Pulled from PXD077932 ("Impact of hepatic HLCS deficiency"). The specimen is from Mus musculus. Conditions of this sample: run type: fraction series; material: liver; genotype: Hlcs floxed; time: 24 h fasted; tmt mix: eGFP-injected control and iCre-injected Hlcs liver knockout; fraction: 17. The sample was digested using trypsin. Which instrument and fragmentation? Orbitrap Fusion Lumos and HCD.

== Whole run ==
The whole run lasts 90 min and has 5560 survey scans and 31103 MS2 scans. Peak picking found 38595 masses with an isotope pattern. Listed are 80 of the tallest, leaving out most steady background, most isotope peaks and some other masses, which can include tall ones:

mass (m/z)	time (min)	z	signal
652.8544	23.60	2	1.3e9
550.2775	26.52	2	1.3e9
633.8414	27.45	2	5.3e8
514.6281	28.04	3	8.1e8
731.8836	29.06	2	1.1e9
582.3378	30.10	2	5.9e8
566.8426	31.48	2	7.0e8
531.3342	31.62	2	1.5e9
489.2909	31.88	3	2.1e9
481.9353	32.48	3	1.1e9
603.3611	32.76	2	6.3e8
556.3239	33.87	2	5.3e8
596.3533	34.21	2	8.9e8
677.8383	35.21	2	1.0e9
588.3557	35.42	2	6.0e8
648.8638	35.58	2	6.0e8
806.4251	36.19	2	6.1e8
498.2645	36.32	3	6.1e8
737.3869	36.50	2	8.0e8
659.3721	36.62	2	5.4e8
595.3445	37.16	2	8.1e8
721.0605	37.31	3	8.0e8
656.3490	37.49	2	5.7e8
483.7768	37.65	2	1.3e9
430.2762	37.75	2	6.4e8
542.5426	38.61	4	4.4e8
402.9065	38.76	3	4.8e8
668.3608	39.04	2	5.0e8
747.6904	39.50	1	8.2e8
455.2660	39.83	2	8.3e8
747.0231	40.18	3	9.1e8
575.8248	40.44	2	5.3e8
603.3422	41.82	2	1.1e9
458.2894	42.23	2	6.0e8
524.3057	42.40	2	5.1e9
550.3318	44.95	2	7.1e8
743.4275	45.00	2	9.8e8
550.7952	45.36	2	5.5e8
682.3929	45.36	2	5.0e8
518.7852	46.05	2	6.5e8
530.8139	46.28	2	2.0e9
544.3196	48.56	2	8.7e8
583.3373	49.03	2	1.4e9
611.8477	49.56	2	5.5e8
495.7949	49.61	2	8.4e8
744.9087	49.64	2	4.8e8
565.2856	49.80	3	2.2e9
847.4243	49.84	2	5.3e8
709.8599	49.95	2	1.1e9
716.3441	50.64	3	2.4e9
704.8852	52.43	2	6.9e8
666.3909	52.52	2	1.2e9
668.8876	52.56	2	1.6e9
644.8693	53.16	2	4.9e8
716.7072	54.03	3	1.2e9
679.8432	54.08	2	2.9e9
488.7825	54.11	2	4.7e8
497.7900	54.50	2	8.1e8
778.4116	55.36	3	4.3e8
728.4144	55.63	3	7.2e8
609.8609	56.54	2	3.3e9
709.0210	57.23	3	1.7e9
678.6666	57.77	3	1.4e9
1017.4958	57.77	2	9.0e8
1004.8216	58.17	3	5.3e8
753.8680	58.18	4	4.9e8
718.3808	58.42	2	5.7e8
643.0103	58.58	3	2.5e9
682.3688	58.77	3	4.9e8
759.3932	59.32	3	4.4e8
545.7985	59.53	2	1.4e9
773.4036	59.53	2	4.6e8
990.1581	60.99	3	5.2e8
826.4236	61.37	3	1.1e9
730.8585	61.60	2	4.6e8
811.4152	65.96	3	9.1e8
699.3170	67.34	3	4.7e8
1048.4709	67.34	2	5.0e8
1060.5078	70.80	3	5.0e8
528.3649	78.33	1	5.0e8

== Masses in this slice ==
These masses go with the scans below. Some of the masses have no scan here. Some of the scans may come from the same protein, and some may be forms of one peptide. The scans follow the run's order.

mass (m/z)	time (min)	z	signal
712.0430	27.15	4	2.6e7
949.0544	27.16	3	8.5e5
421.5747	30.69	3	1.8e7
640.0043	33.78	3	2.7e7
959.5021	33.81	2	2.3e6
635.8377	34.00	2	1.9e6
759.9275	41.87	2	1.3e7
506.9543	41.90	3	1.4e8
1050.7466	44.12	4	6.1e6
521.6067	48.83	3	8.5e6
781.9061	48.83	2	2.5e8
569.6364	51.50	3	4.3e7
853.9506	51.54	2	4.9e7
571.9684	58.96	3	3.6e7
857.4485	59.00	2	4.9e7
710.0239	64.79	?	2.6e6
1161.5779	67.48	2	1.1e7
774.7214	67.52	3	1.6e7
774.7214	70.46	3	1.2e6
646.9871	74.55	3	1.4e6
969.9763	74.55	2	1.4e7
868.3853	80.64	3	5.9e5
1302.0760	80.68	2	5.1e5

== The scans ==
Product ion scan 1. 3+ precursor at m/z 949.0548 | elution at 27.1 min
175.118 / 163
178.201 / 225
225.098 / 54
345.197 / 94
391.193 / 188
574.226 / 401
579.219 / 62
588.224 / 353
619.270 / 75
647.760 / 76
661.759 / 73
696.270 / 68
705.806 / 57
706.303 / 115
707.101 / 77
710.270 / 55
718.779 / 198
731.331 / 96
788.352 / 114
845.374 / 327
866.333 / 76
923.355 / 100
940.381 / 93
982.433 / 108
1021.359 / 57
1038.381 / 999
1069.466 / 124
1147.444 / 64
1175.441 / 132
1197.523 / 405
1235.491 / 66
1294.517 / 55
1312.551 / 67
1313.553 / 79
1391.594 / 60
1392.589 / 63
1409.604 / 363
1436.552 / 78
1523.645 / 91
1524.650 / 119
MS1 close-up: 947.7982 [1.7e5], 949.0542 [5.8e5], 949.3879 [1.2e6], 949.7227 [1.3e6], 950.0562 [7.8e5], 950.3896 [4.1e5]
Best candidate: (tmt)-DC(cam)NSC(cam)GDHFNPDGASHGGPQDTDR
Match confidence: firm, 99%
Source protein: Copper chaperone for superoxide dismutase (Ccs, Q9WU84)
Fragment ions: 175.118 y(1)+; 225.098 int(SH); 345.197 b(1)+; 391.193 y(3)+; 579.219 b(8)-H2O++; 588.224 b(8)++; 619.270 b(3)+; 661.759 b(9)++; 706.303 b(4)+; 710.270 b(10)-NH3++; 718.779 b(10)++; 731.331 y(6)+; 788.352 y(7)+; 845.374 y(8)+; 866.333 b(5)+; 923.355 b(6)+; 982.433 y(9)+; 1021.359 b(7)-NH3+; 1038.381 b(7)+; 1069.466 y(10)+; 1147.444 a(8)+; 1175.441 b(8)+; 1197.523 y(12)+; 1312.551 y(13)+; 1313.553 y(13)+ iso1; 1391.594 y(14)-H2O+; 1392.589 y(14)-NH3+; 1409.604 y(14)+; 1436.552 b(10)+; 1523.645 y(15)+; 1524.650 y(15)+ iso1

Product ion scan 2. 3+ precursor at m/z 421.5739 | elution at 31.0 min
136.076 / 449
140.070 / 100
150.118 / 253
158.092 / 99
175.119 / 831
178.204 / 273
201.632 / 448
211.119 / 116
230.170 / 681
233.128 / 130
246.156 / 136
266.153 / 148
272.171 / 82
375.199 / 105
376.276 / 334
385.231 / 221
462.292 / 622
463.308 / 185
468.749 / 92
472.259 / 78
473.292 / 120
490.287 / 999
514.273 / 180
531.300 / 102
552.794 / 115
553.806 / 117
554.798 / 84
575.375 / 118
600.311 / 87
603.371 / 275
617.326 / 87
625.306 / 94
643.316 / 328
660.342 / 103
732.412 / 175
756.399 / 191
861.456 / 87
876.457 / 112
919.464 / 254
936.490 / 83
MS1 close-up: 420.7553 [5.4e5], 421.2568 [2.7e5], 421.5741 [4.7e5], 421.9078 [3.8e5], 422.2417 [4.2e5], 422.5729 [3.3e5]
Best candidate: (tmt)-PYIEEARR
Match confidence: firm, 99%
Source protein: Carboxymethylenebutenolidase homolog (Cmbl, Q8R1G2)
Fragment ions: 136.076 immonium Y; 158.092 y(1)-NH3+; 175.119 y(1)+; 201.632 y(3)++; 230.170 cleaved tag; 266.153 y(4)++; 385.231 y(3)-NH3+; 462.292 a(2)+; 468.749 y(7)++; 490.287 b(2)+; 514.273 y(4)-NH3+; 531.300 y(4)+; 575.375 a(3)+; 603.371 b(3)+; 643.316 y(5)-NH3+; 660.342 y(5)+; 732.412 b(4)+; 756.399 y(6)-NH3+; 861.456 b(5)+; 919.464 y(7)-NH3+; 936.490 y(7)+

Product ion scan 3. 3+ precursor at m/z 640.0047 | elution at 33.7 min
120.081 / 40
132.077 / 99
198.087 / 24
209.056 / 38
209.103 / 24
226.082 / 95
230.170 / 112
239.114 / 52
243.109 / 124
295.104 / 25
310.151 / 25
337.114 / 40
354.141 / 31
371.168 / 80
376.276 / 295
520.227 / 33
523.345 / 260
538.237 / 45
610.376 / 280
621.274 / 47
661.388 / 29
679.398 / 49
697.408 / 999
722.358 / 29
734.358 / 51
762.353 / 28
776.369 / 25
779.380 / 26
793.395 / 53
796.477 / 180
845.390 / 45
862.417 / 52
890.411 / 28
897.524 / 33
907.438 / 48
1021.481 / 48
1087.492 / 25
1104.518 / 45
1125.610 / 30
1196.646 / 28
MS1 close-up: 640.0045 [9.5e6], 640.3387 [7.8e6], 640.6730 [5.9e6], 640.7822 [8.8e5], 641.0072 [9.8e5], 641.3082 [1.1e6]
Best candidate: NQQITHANNTVSSFK(tmt)
Match confidence: firm, 99%
Source protein: Heat shock protein 105 kDa (Hsph1, Q61699)
Fragment ions: 120.081 immonium F; 209.103 int(HA); 226.082 b(2)-NH3+; 230.170 cleaved tag; 239.114 int(TH); 243.109 b(2)+; 310.151 int(THA); 354.141 b(3)-NH3+; 371.168 b(3)+; 376.276 y(1)+; 523.345 y(2)+; 610.376 y(3)+; 679.398 y(4)-H2O+; 697.408 y(4)+; 722.358 b(6)+; 776.369 b(7)-NH3+; 793.395 b(7)+; 796.477 y(5)+; 890.411 b(8)-NH3+; 897.524 y(6)+; 907.438 b(8)+; 1021.481 b(9)+; 1104.518 b(10)-H2O+; 1125.610 y(8)+; 1196.646 y(9)+

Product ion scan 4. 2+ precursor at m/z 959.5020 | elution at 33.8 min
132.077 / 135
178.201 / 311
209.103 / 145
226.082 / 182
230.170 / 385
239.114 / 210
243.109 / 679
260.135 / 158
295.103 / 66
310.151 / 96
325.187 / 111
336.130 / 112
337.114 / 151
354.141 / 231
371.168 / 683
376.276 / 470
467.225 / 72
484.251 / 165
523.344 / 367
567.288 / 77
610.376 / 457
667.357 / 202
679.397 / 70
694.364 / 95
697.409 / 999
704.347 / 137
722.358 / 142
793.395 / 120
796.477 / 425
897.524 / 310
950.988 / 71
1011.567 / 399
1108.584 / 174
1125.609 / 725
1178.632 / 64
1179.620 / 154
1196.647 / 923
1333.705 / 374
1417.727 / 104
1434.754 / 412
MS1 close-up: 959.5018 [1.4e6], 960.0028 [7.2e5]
Same neutral mass as scan 3, at another charge and at about the same time. Recurring here: scan 3's y(1)+, y(2)+, y(3)+, y(4)+, y(5)+, y(6)+, y(8)+ and y(9)+.
Best candidate: NQQITHANNTVSSFK(tmt)
Match confidence: firm, 99%
Source protein: Heat shock protein 105 kDa (Hsph1, Q61699)
Fragment ions: 209.103 int(HA); 226.082 b(2)-NH3+; 230.170 cleaved tag; 239.114 int(TH); 243.109 b(2)+; 310.151 int(THA); 354.141 b(3)-NH3+; 371.168 b(3)+; 376.276 y(1)+; 467.225 b(4)-NH3+; 484.251 b(4)+; 523.344 y(2)+; 567.288 b(5)-H2O+; 610.376 y(3)+; 667.357 y(10)++; 679.397 y(4)-H2O+; 694.364 a(6)+; 697.409 y(4)+; 704.347 b(6)-H2O+; 722.358 b(6)+; 793.395 b(7)+; 796.477 y(5)+; 897.524 y(6)+; 950.988 precursor-NH3++; 1011.567 y(7)+; 1108.584 y(8)-NH3+; 1125.609 y(8)+; 1178.632 y(9)-H2O+; 1179.620 y(9)-NH3+; 1196.647 y(9)+; 1333.705 y(10)+; 1417.727 y(11)-NH3+; 1434.754 y(11)+

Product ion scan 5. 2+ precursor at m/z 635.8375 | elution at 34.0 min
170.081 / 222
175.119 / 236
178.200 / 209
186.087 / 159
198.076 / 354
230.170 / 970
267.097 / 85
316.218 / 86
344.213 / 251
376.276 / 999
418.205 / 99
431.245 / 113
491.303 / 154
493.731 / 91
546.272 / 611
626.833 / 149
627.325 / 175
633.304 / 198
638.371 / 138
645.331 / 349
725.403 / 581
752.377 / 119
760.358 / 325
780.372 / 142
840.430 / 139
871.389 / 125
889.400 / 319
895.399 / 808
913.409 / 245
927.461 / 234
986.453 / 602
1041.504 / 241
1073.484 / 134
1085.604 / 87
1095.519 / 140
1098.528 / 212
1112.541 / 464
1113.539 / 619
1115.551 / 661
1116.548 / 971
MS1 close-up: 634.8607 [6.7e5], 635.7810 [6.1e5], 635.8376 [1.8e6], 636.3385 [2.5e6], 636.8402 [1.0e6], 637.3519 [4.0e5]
Best candidate: (tmt)-NSDSFDK(tmt)
Match confidence: firm, 99%
Source protein: Protein-L-isoaspartate O-methyltransferase domain-containing protein 1 (Pcmtd1, P59913)
Fragment ions: 230.170 cleaved tag; 316.218 a(1)+; 344.213 b(1)+; 376.276 y(1)+; 431.245 b(2)+; 491.303 y(2)+; 546.272 b(3)+; 626.833 precursor-H2O++; 627.325 precursor-NH3++; 633.304 b(4)+; 638.371 y(3)+; 725.403 y(4)+; 752.377 a(5)+; 780.372 b(5)+; 840.430 y(5)+; 895.399 b(6)+; 927.461 y(6)+

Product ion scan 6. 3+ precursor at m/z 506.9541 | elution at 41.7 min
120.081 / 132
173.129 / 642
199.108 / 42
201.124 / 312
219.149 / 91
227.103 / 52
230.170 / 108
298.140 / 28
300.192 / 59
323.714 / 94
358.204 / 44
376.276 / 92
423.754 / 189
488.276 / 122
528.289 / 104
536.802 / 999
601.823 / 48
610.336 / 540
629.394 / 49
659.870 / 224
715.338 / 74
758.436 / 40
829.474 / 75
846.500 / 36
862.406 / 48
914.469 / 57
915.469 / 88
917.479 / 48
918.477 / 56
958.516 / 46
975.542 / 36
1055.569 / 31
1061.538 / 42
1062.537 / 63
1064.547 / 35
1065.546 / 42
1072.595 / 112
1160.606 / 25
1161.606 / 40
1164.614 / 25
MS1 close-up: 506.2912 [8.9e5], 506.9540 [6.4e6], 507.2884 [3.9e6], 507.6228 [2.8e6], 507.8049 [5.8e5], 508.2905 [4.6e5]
Best candidate: SLVFPEAENRK(tmt)
Match confidence: firm, 99%
Source protein: Ornithine transcarbamylase, mitochondrial (Otc, P11725)
Fragment ions: 120.081 immonium F; 173.129 a(2)+; 199.108 int(PE-CO); 201.124 b(2)+; 227.103 int(PE); 230.170 cleaved tag; 298.140 int(PEA); 300.192 b(3)+; 323.714 y(3)++; 376.276 y(1)+; 423.754 y(5)++; 488.276 y(6)++; 528.289 y(7)-NH3++; 536.802 y(7)++; 601.823 y(8)-NH3++; 610.336 y(8)++; 629.394 y(3)-NH3+; 659.870 y(9)++; 758.436 y(4)-NH3+; 829.474 y(5)-NH3+; 846.500 y(5)+; 958.516 y(6)-NH3+; 975.542 y(6)+; 1055.569 y(7)-NH3+; 1072.595 y(7)+

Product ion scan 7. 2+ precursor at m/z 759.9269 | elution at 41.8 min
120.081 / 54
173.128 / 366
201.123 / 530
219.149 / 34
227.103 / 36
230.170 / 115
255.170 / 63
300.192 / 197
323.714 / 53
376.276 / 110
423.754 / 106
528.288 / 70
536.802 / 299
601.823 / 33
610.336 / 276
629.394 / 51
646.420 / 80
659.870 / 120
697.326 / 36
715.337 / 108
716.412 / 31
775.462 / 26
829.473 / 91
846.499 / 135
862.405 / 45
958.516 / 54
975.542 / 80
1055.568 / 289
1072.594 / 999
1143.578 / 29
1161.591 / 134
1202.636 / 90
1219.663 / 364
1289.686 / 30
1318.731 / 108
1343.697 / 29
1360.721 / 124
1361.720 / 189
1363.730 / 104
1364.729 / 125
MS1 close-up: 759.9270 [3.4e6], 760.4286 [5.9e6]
The same neutral mass as scan 6, at another charge and at about the same time. Shared peaks include scan 6's y(1)+, y(5)+, y(5)++, y(6)+, y(7)+, y(7)++, y(8)++ and y(9)++.
Best candidate: SLVFPEAENRK(tmt)
Match confidence: firm, 99%
Source protein: Ornithine transcarbamylase, mitochondrial (Otc, P11725)
Fragment ions: 120.081 immonium F; 173.128 a(2)+; 201.123 b(2)+; 227.103 int(PE); 230.170 cleaved tag; 300.192 b(3)+; 376.276 y(1)+; 423.754 y(5)++; 528.288 y(7)-NH3++; 536.802 y(7)++; 601.823 y(8)-NH3++; 610.336 y(8)++; 629.394 y(3)-NH3+; 646.420 y(3)+; 659.870 y(9)++; 697.326 int(PEAENR); 716.412 y(10)++; 775.462 y(4)+; 829.473 y(5)-NH3+; 846.499 y(5)+; 958.516 y(6)-NH3+; 975.542 y(6)+; 1055.568 y(7)-NH3+; 1072.594 y(7)+; 1143.578 b(10)+; 1202.636 y(8)-NH3+; 1219.663 y(8)+; 1318.731 y(9)+

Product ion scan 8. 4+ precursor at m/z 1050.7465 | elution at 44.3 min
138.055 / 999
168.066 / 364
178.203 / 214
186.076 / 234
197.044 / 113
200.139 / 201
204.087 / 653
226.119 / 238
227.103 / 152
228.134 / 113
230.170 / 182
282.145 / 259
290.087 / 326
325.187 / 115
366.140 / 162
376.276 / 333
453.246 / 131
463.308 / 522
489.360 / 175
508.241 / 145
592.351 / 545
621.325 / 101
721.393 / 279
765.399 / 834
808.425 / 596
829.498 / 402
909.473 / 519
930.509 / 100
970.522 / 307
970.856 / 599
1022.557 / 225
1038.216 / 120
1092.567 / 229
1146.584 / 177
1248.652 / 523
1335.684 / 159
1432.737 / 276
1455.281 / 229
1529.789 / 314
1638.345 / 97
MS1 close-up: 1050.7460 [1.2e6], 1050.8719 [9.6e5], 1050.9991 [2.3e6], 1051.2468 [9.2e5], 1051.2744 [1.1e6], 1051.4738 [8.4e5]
Best candidate: NIQQDNSEAGTQPQVQTDGQQTSQSPPSPELTSEESK(tmt)
Match confidence: good, 90%
Source protein: Heat shock protein 105 kDa (Hsph1, Q61699)
Fragment ions: 200.139 a(2)+; 226.119 int(QP); 227.103 int(PE); 228.134 b(2)+; 230.170 cleaved tag; 282.145 int(SPP); 325.187 int(PQV); 376.276 y(1)+; 453.246 int(QPQV); 463.308 y(2)+; 508.241 int(PPSPE); 592.351 y(3)+; 621.325 int(PPSPEL); 721.393 y(4)+; 765.399 y(12)++; 808.425 y(5)+; 909.473 y(6)+; 1022.557 y(7)+; 1248.652 y(9)+; 1335.684 y(10)+; 1432.737 y(11)+; 1529.789 y(12)+

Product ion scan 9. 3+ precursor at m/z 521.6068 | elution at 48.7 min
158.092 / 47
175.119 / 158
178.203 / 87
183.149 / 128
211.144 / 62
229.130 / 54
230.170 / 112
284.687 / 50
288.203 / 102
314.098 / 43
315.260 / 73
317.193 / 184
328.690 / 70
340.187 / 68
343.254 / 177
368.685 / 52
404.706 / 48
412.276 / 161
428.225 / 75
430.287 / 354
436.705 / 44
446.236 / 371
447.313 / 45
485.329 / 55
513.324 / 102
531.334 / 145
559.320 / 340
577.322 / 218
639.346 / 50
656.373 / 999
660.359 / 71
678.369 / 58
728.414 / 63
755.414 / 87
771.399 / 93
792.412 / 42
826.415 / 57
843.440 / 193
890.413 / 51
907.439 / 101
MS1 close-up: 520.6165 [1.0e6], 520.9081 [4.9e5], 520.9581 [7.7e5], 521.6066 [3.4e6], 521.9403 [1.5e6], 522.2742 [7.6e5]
Best candidate: (tmt)-LSM(ox)TNDPLEAAR
Match confidence: firm, 99%
Source protein: Ornithine transcarbamylase, mitochondrial (Otc, P11725)
Fragment ions: 158.092 y(1)-NH3+; 175.119 y(1)+; 183.149 int(PL-CO); 211.144 int(PL); 229.130 y(2)-NH3+; 230.170 cleaved tag; 315.260 a(1)+; 317.193 y(3)+; 328.690 y(6)++; 340.187 int(PLE); 343.254 b(1)+; 412.276 b(2)-H2O+; 428.225 y(4)-H2O+; 430.287 b(2)+; 446.236 y(4)+; 513.324 b(3)-CH4SO+; 559.320 y(5)+; 577.322 b(3)+; 639.346 y(6)-NH3+; 656.373 y(6)+; 660.359 b(4)-H2O+; 678.369 b(4)+; 728.414 b(5)-CH4SO+; 771.399 y(7)+; 792.412 b(5)+; 843.440 b(6)-CH4SO+; 890.413 b(6)-NH3+; 907.439 b(6)+

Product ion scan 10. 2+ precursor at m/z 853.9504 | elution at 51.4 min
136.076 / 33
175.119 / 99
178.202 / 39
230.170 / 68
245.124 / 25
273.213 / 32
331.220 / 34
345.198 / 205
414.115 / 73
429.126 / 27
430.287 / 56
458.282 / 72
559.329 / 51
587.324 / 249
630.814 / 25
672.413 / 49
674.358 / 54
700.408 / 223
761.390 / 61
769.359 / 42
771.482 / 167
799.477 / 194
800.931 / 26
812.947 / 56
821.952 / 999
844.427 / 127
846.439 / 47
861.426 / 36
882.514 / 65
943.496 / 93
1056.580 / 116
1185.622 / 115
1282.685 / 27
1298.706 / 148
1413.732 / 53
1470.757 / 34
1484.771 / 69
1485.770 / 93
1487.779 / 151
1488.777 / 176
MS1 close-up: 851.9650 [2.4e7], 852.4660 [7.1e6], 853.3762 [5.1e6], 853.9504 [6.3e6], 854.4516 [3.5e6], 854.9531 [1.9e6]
Best candidate: (tmt)-DIELVM(ox)SQANVSR
Match confidence: firm, 99%
Source protein: Nascent polypeptide-associated complex subunit alpha (Naca, Q60817)
Fragment ions: 175.119 y(1)+; 230.170 cleaved tag; 245.124 y(2)-NH3+; 345.198 b(1)+; 430.287 a(2)+; 458.282 b(2)+; 559.329 a(3)+; 587.324 b(3)+; 672.413 a(4)+; 674.358 y(6)+; 700.408 b(4)+; 761.390 y(7)+; 771.482 a(5)+; 799.477 b(5)+; 821.952 precursor-CH4SO++; 844.427 y(8)-CH4SO+; 882.514 b(6)-CH4SO+; 943.496 y(9)-CH4SO+; 1056.580 y(10)-CH4SO+; 1185.622 y(11)-CH4SO+; 1282.685 b(10)-CH4SO+; 1298.706 y(12)-CH4SO+

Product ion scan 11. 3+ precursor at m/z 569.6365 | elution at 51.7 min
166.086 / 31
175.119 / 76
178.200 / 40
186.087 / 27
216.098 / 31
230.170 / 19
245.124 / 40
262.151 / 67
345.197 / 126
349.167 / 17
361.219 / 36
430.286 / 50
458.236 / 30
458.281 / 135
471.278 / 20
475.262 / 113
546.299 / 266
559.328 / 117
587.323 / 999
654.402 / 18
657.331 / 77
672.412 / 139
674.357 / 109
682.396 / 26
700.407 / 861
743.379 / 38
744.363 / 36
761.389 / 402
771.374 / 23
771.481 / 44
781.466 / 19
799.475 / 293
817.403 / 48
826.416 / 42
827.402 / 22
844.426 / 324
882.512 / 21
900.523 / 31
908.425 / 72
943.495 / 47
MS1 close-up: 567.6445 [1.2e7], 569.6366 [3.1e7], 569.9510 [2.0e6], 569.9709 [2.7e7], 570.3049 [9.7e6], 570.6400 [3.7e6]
The same neutral mass as scan 10, at another charge and at about the same time. The peaks in common include that scan's b(1)+, b(2)+, b(3)+, b(4)+, b(5)+, y(1)+, y(6)+ and y(7)+.
Best candidate: (tmt)-DIELVM(ox)SQANVSR
Match confidence: firm, 99%
Source protein: Nascent polypeptide-associated complex subunit alpha (Naca, Q60817)
Fragment ions: 175.119 y(1)+; 186.087 int(AN); 216.098 int(SQ); 230.170 cleaved tag; 245.124 y(2)-NH3+; 262.151 y(2)+; 345.197 b(1)+; 361.219 y(3)+; 430.286 a(2)+; 458.236 y(4)-NH3+; 458.281 b(2)+; 475.262 y(4)+; 546.299 y(5)+; 559.328 a(3)+; 587.323 b(3)+; 657.331 y(6)-NH3+; 672.412 a(4)+; 674.357 y(6)+; 682.396 b(4)-H2O+; 700.407 b(4)+; 743.379 y(7)-H2O+; 744.363 y(7)-NH3+; 761.389 y(7)+; 771.481 a(5)+; 781.466 b(5)-H2O+; 799.475 b(5)+; 844.426 y(8)-CH4SO+; 882.512 b(6)-CH4SO+; 908.425 y(8)+; 943.495 y(9)-CH4SO+

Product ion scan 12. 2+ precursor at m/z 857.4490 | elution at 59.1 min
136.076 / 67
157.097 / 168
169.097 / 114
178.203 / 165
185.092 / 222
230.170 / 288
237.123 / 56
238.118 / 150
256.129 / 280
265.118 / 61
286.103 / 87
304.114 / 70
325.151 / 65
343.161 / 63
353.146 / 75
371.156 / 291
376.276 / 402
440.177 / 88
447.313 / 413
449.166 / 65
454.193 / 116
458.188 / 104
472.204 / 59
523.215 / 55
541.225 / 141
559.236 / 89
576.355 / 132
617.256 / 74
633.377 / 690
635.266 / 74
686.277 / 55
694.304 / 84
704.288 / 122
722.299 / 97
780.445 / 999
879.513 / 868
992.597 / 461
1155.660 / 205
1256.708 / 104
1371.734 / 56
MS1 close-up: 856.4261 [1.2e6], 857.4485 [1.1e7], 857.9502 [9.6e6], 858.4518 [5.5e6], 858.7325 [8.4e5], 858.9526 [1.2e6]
Best candidate: SPASDTYIVFGEAK(tmt)
Match confidence: firm, 99%
Source protein: Nascent polypeptide-associated complex subunit alpha (Naca, Q60817)
Fragment ions: 136.076 immonium Y; 157.097 a(2)+; 169.097 int(PA); 185.092 b(2)+; 230.170 cleaved tag; 237.123 int(TY-CO); 238.118 b(3)-H2O+; 256.129 b(3)+; 265.118 int(TY); 286.103 int(SDT-H2O); 304.114 int(SDT); 325.151 b(4)-H2O+; 343.161 b(4)+; 371.156 int(PASD); 376.276 y(1)+; 440.177 b(5)-H2O+; 447.313 y(2)+; 458.188 b(5)+; 472.204 int(PASDT); 541.225 b(6)-H2O+; 559.236 b(6)+; 576.355 y(3)+; 633.377 y(4)+; 635.266 int(PASDTY); 694.304 a(7)+; 704.288 b(7)-H2O+; 722.299 b(7)+; 780.445 y(5)+; 879.513 y(6)+; 992.597 y(7)+; 1155.660 y(8)+; 1256.708 y(9)+; 1371.734 y(10)+

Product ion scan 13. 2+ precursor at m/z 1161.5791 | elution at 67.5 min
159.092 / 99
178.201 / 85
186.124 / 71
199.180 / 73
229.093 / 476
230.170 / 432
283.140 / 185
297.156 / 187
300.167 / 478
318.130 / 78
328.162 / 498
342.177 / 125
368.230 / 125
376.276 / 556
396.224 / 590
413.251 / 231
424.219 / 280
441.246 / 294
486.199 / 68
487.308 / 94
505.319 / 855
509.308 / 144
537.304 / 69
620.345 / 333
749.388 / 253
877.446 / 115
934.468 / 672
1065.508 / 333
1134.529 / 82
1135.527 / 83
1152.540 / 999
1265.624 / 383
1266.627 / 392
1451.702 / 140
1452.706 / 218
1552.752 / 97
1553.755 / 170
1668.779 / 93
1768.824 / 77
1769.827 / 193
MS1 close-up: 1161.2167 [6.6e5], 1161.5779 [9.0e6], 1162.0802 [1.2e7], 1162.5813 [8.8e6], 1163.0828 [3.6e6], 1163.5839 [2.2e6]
Best candidate: GGNVLITDTWISMGQEDEK(tmt)
Match confidence: firm, 99%
Source protein: Ornithine transcarbamylase, mitochondrial (Otc, P11725)
Fragment ions: 159.092 immonium W; 229.093 b(3)+; 230.170 cleaved tag; 300.167 a(4)+; 318.130 int(TDT); 328.162 b(4)+; 376.276 y(1)+; 413.251 a(5)+; 424.219 b(5)-NH3+; 441.246 b(5)+; 487.308 y(2)-H2O+; 505.319 y(2)+; 537.304 b(6)-NH3+; 620.345 y(3)+; 749.388 y(4)+; 877.446 y(5)+; 934.468 y(6)+; 1065.508 y(7)+; 1134.529 y(8)-H2O+; 1135.527 y(8)-H2O+ iso1; 1152.540 y(8)+; 1265.624 y(9)+; 1266.627 y(9)+ iso1; 1451.702 y(10)+; 1452.706 y(10)+ iso1; 1552.752 y(11)+; 1553.755 y(11)+ iso1; 1768.824 y(13)+

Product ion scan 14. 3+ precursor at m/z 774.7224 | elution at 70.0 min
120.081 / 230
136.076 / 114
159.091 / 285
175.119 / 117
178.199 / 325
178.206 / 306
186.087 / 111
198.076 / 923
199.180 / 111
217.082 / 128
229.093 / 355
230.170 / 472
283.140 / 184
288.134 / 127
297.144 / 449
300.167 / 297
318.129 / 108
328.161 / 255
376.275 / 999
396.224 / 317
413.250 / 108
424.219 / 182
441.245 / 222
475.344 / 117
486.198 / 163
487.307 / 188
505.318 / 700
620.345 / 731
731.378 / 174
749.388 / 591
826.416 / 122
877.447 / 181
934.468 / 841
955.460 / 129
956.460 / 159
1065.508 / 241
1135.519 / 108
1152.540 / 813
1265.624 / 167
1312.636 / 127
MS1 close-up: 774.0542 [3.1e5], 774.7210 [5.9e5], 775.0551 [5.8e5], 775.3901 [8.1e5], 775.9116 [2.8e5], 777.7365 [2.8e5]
Same neutral mass as scan 13, in a different charge state, but 3 min later. Shared peaks include that scan's y(2)+, y(3)+, y(4)+, y(5)+, y(6)+, y(7)+, y(8)+ and y(9)+.
Best candidate: GGNVLITDTWISMGQEDEK(tmt)
Match confidence: firm, 99%
Source protein: Ornithine transcarbamylase, mitochondrial (Otc, P11725)
Fragment ions: 159.091 immonium W; 186.087 int(GQ); 217.082 int(TD); 229.093 b(3)+; 230.170 cleaved tag; 288.134 int(TW); 300.167 a(4)+; 318.129 int(TDT); 328.161 b(4)+; 376.275 y(1)+; 413.250 a(5)+; 424.219 b(5)-NH3+; 441.245 b(5)+; 487.307 y(2)-H2O+; 505.318 y(2)+; 620.345 y(3)+; 731.378 y(4)-H2O+; 749.388 y(4)+; 877.447 y(5)+; 934.468 y(6)+; 1065.508 y(7)+; 1135.519 y(8)-NH3+; 1152.540 y(8)+; 1265.624 y(9)+

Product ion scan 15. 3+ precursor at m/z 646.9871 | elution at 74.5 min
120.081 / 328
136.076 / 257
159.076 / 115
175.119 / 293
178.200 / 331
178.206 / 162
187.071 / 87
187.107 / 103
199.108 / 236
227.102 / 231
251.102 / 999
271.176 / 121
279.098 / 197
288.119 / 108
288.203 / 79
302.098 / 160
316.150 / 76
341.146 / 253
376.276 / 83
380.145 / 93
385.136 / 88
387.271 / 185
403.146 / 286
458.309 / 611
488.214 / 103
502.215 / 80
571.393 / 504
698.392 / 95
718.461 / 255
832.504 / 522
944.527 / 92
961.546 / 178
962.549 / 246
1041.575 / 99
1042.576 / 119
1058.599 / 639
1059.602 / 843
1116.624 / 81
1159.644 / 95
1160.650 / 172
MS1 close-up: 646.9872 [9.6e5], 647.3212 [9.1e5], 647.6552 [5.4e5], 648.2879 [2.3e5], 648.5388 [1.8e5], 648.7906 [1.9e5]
Best candidate: DYTGEDVTPENFLAVLR
Match confidence: firm, 99%
Source protein: Legumain (Lgmn, O89017)
Fragment ions: 120.081 immonium F; 136.076 immonium Y; 159.076 int(TG); 175.119 y(1)+; 187.071 int(GE); 199.108 int(TP); 227.102 int(PE); 251.102 a(2)+; 271.176 y(2)-NH3+; 279.098 b(2)+; 288.119 int(TGE); 288.203 y(2)+; 302.098 int(GED); 316.150 int(DVT); 341.146 int(PEN); 380.145 b(3)+; 387.271 y(3)+; 403.146 int(TGED); 458.309 y(4)+; 488.214 int(PENF); 571.393 y(5)+; 718.461 y(6)+; 832.504 y(7)+; 944.527 y(8)-NH3+; 961.546 y(8)+; 1041.575 y(9)-NH3+; 1042.576 y(9)-NH3+ iso1; 1058.599 y(9)+; 1059.602 y(9)+ iso1; 1159.644 y(10)+

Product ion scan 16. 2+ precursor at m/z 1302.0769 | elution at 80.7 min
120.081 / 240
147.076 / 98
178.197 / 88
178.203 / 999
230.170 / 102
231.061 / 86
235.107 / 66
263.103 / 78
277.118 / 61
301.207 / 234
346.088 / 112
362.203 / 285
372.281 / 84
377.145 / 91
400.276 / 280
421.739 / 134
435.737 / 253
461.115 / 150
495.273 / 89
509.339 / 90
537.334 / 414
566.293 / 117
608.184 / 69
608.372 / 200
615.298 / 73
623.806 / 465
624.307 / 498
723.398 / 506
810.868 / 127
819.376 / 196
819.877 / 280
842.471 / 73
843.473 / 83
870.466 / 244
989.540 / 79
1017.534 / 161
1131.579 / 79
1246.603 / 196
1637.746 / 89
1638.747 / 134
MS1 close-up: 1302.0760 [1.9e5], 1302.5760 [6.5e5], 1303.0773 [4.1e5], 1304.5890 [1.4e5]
Best candidate: (tmt)-AVHADFFNDFEDLFDDDDVQ
Match confidence: firm, 99%
Source protein: COP9 signalosome complex subunit 9 (Cops9, Q3U898)
Fragment ions: 120.081 immonium F; 147.076 y(1)+; 230.170 cleaved tag; 231.061 int(DD); 235.107 int(DF-CO); 263.103 int(DF); 277.118 int(FE); 301.207 b(1)+; 346.088 int(DDD); 372.281 a(2)+; 377.145 int(FND); 400.276 b(2)+; 461.115 int(DDDD); 509.339 a(3)+; 537.334 b(3)+; 608.372 b(4)+; 723.398 b(5)+; 810.868 b(12)-NH3++; 819.376 b(12)++; 819.877 b(12)++ iso1; 842.471 a(6)+; 870.466 b(6)+; 989.540 a(7)+; 1017.534 b(7)+; 1131.579 b(8)+; 1246.603 b(9)+; 1637.746 b(12)+; 1638.747 b(12)+ iso1

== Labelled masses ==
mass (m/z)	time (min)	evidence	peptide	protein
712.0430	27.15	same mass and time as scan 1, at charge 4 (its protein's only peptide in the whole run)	(tmt)-DC(cam)NSC(cam)GDHFNPDGASHGGPQDTDR	Ccs (rests on one peptide)
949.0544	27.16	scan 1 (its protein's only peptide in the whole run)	(tmt)-DC(cam)NSC(cam)GDHFNPDGASHGGPQDTDR	Ccs (rests on one peptide)
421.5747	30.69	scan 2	(tmt)-PYIEEARR	Cmbl
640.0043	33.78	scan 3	NQQITHANNTVSSFK(tmt)	Hsph1
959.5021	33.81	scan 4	NQQITHANNTVSSFK(tmt)	Hsph1
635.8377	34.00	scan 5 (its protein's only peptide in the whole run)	(tmt)-NSDSFDK(tmt)	Pcmtd1 (rests on one peptide)
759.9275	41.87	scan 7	SLVFPEAENRK(tmt)	Otc
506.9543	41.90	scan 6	SLVFPEAENRK(tmt)	Otc
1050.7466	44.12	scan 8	NIQQDNSEAGTQPQVQTDGQQTSQSPPSPELTSEESK(tmt)	Hsph1
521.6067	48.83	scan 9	(tmt)-LSM(ox)TNDPLEAAR	Otc
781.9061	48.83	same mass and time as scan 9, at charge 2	(tmt)-LSM(ox)TNDPLEAAR	Otc
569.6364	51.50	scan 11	(tmt)-DIELVM(ox)SQANVSR	Naca
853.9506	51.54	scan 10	(tmt)-DIELVM(ox)SQANVSR	Naca
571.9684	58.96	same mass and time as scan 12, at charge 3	SPASDTYIVFGEAK(tmt)	Naca
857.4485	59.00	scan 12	SPASDTYIVFGEAK(tmt)	Naca
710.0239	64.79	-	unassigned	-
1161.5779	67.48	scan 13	GGNVLITDTWISMGQEDEK(tmt)	Otc
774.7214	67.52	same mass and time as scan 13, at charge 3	GGNVLITDTWISMGQEDEK(tmt)	Otc
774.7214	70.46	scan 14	GGNVLITDTWISMGQEDEK(tmt)	Otc
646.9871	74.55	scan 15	DYTGEDVTPENFLAVLR	Lgmn
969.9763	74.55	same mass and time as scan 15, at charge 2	DYTGEDVTPENFLAVLR	Lgmn
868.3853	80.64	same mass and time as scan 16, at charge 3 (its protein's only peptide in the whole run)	(tmt)-AVHADFFNDFEDLFDDDDVQ	Cops9 (rests on one peptide)
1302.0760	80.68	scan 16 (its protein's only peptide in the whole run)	(tmt)-AVHADFFNDFEDLFDDDDVQ	Cops9 (rests on one peptide)

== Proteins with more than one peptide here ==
- Scans 3, 4 and 8: 2 peptides of Heat shock protein 105 kDa (Hsph1, Q61699). These scans cover residues 54-68 and 531-567 of its 858 residues.
- Scans 6, 7, 9, 13 and 14: 3 peptides of Ornithine transcarbamylase, mitochondrial (Otc, P11725). These scans cover residues 244-274 and 321-331 of its 354 residues.
- Scans 10, 11 and 12: 2 peptides of Nascent polypeptide-associated complex subunit alpha (Naca, Q60817). These scans cover residues 114-127 and 180-192 of its 215 residues.